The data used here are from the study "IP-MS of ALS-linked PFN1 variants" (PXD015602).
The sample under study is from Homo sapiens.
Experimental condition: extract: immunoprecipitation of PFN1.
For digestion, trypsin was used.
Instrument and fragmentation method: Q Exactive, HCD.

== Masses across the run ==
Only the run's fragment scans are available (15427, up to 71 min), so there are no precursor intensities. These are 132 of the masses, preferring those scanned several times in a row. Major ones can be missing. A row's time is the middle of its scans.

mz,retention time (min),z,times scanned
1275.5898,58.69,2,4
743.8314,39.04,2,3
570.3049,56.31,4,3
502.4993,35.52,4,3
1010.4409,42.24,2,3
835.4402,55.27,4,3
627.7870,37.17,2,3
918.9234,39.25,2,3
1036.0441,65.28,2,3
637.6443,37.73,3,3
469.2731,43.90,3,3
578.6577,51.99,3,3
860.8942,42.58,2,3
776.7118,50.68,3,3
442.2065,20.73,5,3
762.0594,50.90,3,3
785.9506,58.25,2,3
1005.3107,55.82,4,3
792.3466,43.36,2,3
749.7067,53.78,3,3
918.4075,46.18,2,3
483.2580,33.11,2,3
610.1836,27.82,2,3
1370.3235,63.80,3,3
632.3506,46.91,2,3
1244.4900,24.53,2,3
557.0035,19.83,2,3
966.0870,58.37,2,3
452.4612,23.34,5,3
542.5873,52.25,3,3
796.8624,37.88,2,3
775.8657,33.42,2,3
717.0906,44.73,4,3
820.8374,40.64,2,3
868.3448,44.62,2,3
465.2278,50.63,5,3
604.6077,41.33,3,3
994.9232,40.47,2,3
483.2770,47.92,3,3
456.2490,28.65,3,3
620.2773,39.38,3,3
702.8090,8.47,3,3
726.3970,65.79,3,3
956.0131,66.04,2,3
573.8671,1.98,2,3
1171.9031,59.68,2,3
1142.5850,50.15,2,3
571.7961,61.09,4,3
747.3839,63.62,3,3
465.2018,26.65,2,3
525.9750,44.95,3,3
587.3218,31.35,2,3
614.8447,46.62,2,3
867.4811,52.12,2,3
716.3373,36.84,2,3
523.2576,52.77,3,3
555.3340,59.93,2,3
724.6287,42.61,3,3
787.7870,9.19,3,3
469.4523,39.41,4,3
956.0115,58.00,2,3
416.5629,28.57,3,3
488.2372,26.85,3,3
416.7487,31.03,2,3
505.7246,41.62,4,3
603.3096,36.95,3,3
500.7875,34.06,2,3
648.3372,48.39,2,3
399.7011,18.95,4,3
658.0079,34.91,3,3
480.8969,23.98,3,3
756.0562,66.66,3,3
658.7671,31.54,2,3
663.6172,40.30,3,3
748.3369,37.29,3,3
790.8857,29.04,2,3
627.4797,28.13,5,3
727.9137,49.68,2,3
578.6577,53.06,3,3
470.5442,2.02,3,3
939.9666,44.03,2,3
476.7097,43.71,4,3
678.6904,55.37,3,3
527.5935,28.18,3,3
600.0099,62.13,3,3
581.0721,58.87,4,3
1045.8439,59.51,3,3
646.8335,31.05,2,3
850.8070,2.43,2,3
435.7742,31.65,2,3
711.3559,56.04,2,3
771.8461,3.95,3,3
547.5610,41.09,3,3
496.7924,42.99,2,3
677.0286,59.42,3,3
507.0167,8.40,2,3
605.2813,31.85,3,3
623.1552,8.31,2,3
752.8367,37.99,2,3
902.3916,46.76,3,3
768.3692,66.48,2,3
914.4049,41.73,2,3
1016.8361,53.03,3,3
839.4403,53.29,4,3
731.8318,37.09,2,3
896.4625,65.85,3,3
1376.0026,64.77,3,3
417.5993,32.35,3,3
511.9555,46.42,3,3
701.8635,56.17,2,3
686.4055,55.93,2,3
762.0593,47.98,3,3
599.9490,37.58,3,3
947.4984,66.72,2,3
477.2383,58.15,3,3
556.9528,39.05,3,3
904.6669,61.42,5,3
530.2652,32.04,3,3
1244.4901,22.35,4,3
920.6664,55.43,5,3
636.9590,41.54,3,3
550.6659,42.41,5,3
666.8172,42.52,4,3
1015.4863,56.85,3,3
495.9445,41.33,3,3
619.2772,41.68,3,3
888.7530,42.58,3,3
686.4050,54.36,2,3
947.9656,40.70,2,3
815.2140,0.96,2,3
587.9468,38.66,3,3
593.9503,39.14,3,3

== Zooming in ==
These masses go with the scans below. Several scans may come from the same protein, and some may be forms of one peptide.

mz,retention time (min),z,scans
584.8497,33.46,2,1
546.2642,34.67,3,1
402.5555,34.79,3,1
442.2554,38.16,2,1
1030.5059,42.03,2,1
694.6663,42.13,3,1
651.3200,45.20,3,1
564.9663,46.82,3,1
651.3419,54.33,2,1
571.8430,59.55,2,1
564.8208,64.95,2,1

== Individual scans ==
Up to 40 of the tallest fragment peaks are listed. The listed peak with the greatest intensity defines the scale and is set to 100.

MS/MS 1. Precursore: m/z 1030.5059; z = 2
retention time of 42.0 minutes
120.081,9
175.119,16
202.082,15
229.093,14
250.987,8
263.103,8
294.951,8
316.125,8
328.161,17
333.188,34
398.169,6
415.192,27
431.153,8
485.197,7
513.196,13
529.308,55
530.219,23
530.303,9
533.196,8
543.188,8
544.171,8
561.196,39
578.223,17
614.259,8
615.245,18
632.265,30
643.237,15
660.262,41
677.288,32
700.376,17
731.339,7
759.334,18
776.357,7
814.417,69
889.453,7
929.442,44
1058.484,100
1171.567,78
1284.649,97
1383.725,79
Peak assignments:
- 175.119: y(1)+
- 333.188: y(3)+
- 529.308: y(5)+
- 700.376: y(7)+
- 814.417: y(8)+
- 929.442: y(9)+
- 1058.484: y(10)+
- 1171.567: y(11)+
- 1284.649: y(12)+
- 1383.725: y(13)+
- 263.103: b(2)+
- 578.223: b(5)+
- 677.288: b(6)+
- 776.357: b(7)+
- 889.453: b(8)+
- 561.196: b(5)-NH3+
- 660.262: b(6)-NH3+
- 759.334: b(7)-NH3+
- 202.082: int SN
- 229.093: int NN
- 316.125: int SNN
- 328.161: int NNV
- 415.192: int SNNV
- 431.153: int DSNN
- 120.081: imm. F
What it could be:
  FDSNNVVLIEDNGNPVGTR [confident]
From: Large ribosomal subunit protein uL14m (MRPL14, Q6P1L8)

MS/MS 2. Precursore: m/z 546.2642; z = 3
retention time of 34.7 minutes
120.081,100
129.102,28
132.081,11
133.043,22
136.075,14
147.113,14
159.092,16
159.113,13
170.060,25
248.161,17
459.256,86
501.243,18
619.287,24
Peak assignments:
- 147.113: y(1)+
- 248.161: y(2)+
- 459.256: y(4)+
- 619.287: y(5)+
- 501.243: b(4)+
- 129.102: y(1)-H2O+
- 120.081: imm. F
- 133.043: imm. C(cam)
- 159.092: imm. W
What it could be:
  WKGEIQEFC[+57.0215]PNTK [probable]
From: Rho-related GTP-binding protein RhoE (RND3, P61587)

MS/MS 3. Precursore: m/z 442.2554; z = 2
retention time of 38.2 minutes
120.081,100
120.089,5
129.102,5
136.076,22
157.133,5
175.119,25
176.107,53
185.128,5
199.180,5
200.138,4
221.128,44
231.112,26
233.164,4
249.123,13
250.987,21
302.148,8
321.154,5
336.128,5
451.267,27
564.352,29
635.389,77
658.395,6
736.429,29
Peak assignments:
- 175.119: y(1)+
- 451.267: y(3)+
- 564.352: y(4)+
- 635.389: y(5)+
- 736.429: y(6)+
- 249.123: b(2)+
- 321.154: y(2)-NH3+
- 231.112: b(2)-H2O+
- 302.148: b(3)-H2O+
- 221.128: a(2)+
- 157.133: int AI-CO
- 185.128: int AI
- 120.081: imm. F
- 136.076: imm. Y
What it could be:
  FTAILYR [confident]
From: MAP7 domain-containing protein 3 (MAP7D3, Q8IWC1)

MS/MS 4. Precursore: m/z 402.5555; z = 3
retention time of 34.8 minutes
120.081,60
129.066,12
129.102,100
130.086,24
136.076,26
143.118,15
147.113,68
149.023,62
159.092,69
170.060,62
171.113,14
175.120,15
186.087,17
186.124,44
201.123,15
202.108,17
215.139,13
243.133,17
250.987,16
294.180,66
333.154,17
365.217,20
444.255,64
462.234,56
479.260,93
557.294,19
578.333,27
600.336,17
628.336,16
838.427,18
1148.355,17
Peak assignments:
- 147.113: y(1)+
- 294.180: y(2)+
- 365.217: y(3)+
- 479.260: y(4)+
- 578.333: y(5)+
- 186.124: b(2)+
- 557.294: b(5)+
- 628.336: b(6)+
- 129.102: y(1)-H2O+
- 130.086: y(1)-NH3+
- 462.234: y(4)-NH3+
- 600.336: a(6)+
- 143.118: int AV-CO
- 171.113: int AV
- 186.087: int NA
- 215.139: int IE-CO
- 243.133: int IE
- 333.154: int NAF
- 120.081: imm. F
What it could be:
  GKIEEAVNAFK [confident]
From: Aspartyl/asparaginyl beta-hydroxylase (ASPH, Q12797)

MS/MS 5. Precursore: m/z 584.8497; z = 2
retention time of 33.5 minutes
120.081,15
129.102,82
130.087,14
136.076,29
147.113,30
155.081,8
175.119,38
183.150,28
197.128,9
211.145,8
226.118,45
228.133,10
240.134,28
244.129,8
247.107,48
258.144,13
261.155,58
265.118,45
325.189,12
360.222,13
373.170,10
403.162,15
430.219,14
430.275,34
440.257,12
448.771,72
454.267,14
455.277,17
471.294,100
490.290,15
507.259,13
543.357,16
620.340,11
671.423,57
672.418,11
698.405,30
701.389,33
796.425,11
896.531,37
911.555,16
Peak assignments:
- 147.113: y(1)+
- 261.155: y(2)+
- 471.294: y(4)+
- 911.555: y(8)+
- 258.144: b(2)+
- 373.170: b(3)+
- 698.405: b(6)+
- 129.102: y(1)-H2O+
- 130.087: y(1)-NH3+
- 244.129: y(2)-NH3+
- 454.267: y(4)-NH3+
- 240.134: b(2)-H2O+
- 325.189: int PLN
What it could be:
  KEDIVIPLNK [confident]
From: Isoform 2 of Uncharacterized protein C9orf85 (C9orf85, Q96MD7-1)

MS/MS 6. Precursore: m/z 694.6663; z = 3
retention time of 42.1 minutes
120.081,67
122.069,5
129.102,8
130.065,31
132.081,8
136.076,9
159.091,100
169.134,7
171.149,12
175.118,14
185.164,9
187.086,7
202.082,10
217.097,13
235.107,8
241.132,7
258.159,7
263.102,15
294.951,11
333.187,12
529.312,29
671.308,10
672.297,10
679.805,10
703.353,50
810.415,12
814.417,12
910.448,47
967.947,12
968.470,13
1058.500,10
Peak assignments:
- 175.118: y(1)+
- 333.187: y(3)+
- 529.312: y(5)+
- 814.417: y(8)+
- 703.353: y(13)++
- 910.448: y(17)++
- 263.102: b(2)+
- 258.159: y(2)-H2O+
- 235.107: a(2)+
- 202.082: int SN
- 120.081: imm. F
What it could be:
  FDSNNVVLIEDNGNPVGTR + a sodium ion in place of a proton (+21.982 Da) (site open) [possible]
From: Large ribosomal subunit protein uL14m (MRPL14, Q6P1L8), if the peptide is right

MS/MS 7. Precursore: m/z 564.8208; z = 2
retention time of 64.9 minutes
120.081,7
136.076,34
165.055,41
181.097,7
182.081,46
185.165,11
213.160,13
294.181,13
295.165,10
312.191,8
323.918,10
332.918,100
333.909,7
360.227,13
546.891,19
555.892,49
Peak assignments:
- 182.081: y(1)+
- 295.165: y(2)+
- 213.160: b(2)+
- 360.227: b(3)+
- 185.165: a(2)+
- 294.181: int PTL-H2O
- 312.191: int PTL
- 120.081: imm. F
- 136.076: imm. Y
What it could be:
  VLFYPTLLY [confident]
From: Phosphatidylglycerophosphatase and protein-tyrosine phosphatase 1 (PTPMT1, Q8WUK0)

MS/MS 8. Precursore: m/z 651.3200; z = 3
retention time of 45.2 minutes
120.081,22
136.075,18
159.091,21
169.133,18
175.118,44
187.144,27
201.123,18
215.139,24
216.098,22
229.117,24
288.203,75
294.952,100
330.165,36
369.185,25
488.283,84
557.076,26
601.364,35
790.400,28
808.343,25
Peak assignments:
- 175.118: y(1)+
- 288.203: y(2)+
- 488.283: y(4)+
- 601.364: y(5)+
- 215.139: b(2)+
- 330.165: b(3)+
- 187.144: a(2)+
- 201.123: int DL-CO
- 216.098: int SQ
- 229.117: int DL
What it could be:
  LTDLASQM[+15.9949]AEM[+15.9949]QLAELR [probable]
From: SPATS2-like protein (SPATS2L, Q9NUQ6)

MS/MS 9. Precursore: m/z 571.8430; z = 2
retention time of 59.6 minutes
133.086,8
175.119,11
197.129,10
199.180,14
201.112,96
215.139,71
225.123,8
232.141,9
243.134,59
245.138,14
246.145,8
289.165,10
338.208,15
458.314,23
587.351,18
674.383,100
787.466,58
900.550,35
Peak assignments:
- 175.119: y(1)+
- 232.141: y(2)+
- 587.351: y(5)+
- 674.383: y(6)+
- 787.466: y(7)+
- 900.550: y(8)+
- 243.134: b(2)+
- 225.123: b(2)-H2O+
- 338.208: b(3)-H2O+
- 215.139: a(2)+
What it could be:
  ELLLSELLGR [confident]
From: Winged helix repair factor 1 (WHR1, P49842)

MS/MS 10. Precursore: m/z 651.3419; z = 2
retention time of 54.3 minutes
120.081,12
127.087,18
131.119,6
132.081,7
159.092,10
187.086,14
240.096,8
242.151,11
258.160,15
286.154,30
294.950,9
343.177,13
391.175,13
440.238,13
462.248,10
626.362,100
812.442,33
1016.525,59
Peak assignments:
- 626.362: y(6)+
- 812.442: y(7)+
- 1016.525: y(9)+
- 286.154: b(2)+
- 343.177: b(3)+
- 258.160: a(2)+
- 391.175: int WGF
- 120.081: imm. F
- 159.092: imm. W
What it could be:
  VWGFWPTGVPR [probable]
From: Iron-sulfur cluster co-chaperone protein HscB (HSCB, Q8IWL3)

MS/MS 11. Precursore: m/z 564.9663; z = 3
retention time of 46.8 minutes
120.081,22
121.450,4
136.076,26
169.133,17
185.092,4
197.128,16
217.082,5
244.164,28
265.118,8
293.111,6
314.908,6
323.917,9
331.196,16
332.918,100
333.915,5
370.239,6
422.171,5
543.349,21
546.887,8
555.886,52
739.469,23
Peak assignments:
- 244.164: y(2)+
- 331.196: y(3)+
- 543.349: y(5)+
- 739.469: y(7)+
- 370.239: y(7)++
- 293.111: b(2)+
- 265.118: a(2)+
- 169.133: int PV-CO
- 185.092: int SP
- 197.128: int PV
- 217.082: int TD
- 120.081: imm. F
- 136.076: imm. Y
What it could be:
  YEQGFITDPVVLSPK [probable]
From: Inosine-5'-monophosphate dehydrogenase 2 (IMPDH2, P12268)

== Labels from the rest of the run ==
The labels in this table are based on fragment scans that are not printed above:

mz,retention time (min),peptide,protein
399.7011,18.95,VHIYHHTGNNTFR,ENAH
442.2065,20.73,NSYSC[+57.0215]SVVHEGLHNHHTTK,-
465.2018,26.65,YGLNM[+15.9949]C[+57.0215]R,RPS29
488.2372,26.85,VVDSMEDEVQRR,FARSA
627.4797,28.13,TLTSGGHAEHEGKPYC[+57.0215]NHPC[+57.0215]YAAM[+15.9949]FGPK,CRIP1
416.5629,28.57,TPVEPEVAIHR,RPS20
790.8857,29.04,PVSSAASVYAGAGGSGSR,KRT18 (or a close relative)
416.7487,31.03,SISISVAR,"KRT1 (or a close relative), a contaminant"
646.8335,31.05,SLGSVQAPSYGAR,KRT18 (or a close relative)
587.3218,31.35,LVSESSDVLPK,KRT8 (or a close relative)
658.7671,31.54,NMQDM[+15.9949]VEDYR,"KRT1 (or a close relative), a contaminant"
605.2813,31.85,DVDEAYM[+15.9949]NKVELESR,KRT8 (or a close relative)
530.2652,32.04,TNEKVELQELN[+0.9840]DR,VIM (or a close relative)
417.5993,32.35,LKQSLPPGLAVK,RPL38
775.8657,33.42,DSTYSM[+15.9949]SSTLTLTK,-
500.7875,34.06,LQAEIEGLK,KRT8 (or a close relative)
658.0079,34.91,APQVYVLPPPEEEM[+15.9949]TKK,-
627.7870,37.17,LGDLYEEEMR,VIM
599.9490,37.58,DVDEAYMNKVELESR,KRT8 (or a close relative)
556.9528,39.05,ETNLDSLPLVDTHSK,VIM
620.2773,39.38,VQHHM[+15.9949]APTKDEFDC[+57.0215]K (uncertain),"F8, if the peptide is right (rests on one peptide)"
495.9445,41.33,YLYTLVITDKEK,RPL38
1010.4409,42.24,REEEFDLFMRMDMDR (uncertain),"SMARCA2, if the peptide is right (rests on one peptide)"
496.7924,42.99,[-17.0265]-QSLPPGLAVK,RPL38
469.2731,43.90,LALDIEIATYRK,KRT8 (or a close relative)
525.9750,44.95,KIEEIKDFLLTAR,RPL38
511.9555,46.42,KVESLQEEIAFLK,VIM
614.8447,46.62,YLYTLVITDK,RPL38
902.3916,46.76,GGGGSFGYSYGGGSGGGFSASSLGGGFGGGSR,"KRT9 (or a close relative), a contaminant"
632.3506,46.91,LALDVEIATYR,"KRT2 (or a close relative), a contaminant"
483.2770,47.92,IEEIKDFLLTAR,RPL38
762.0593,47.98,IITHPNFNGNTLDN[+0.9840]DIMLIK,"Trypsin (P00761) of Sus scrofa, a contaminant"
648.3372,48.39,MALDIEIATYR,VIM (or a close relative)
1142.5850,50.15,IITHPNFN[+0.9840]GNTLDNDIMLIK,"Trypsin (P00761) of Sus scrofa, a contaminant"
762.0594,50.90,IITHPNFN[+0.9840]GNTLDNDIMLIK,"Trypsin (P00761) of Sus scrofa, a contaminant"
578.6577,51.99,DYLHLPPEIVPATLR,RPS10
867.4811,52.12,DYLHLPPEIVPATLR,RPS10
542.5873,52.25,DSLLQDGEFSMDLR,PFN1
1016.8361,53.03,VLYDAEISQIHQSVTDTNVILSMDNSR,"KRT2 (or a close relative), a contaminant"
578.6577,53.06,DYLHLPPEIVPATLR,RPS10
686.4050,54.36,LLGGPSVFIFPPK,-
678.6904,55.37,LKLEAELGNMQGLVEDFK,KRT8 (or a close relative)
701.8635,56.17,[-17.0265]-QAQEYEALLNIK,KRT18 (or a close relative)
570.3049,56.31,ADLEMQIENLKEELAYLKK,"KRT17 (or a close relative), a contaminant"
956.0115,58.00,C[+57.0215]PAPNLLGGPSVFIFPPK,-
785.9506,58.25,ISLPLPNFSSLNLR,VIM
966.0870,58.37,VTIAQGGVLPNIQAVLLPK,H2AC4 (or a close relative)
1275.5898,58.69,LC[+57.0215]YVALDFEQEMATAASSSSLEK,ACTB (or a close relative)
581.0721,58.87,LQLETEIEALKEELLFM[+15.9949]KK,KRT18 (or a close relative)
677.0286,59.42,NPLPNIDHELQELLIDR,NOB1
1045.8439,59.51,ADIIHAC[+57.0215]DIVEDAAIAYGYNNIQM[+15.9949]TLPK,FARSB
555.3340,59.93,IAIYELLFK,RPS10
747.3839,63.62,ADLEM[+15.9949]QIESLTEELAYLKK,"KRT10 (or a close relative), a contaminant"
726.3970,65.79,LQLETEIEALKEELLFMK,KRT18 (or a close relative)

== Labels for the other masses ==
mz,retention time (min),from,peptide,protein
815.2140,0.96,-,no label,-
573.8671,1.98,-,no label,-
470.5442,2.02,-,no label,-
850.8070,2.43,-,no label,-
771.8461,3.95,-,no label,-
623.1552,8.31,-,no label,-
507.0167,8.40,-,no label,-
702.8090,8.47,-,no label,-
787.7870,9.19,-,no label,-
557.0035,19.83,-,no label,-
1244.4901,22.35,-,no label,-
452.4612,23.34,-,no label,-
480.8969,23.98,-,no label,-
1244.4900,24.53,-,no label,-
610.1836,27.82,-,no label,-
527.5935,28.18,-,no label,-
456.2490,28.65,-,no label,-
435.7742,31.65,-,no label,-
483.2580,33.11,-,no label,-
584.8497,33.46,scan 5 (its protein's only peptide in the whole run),KEDIVIPLNK,C9orf85 (rests on one peptide)
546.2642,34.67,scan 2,WKGEIQEFC[+57.0215]PNTK,RND3
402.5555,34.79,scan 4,GKIEEAVNAFK,ASPH
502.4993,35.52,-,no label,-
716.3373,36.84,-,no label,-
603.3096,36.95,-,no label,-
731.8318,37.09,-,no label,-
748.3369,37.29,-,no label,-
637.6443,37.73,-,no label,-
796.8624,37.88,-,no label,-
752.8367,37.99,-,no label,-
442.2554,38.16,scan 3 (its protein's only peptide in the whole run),FTAILYR,MAP7D3 (rests on one peptide)
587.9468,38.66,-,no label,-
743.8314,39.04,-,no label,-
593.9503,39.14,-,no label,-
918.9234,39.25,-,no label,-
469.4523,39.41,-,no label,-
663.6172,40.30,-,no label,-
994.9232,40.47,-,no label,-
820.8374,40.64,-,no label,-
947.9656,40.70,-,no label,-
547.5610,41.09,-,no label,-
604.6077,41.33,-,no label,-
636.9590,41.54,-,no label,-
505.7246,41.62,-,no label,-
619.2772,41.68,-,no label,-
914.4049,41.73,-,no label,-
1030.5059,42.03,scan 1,FDSNNVVLIEDNGNPVGTR,MRPL14
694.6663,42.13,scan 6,"FDSNNVVLIEDNGNPVGTR plus a sodium ion in place of a proton (+21.982 Da), site not determined (only a guess)","MRPL14, if the peptide is right"
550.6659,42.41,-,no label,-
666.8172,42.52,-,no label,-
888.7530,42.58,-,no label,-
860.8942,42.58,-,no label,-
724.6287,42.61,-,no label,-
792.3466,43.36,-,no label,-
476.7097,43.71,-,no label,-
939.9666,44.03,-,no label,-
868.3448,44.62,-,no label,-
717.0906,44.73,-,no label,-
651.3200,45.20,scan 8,LTDLASQM[+15.9949]AEM[+15.9949]QLAELR,SPATS2L
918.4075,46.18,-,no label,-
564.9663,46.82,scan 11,YEQGFITDPVVLSPK,IMPDH2
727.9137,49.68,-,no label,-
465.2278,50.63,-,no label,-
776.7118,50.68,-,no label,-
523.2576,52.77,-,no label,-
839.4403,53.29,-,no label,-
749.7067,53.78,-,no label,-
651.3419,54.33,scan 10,VWGFWPTGVPR,HSCB
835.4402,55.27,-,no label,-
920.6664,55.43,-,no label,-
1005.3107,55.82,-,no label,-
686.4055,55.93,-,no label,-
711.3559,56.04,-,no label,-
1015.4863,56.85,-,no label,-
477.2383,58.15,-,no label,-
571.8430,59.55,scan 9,ELLLSELLGR,WHR1
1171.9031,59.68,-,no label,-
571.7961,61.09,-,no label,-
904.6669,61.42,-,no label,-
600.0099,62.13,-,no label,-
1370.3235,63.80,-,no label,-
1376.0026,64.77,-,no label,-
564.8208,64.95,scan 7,VLFYPTLLY,PTPMT1
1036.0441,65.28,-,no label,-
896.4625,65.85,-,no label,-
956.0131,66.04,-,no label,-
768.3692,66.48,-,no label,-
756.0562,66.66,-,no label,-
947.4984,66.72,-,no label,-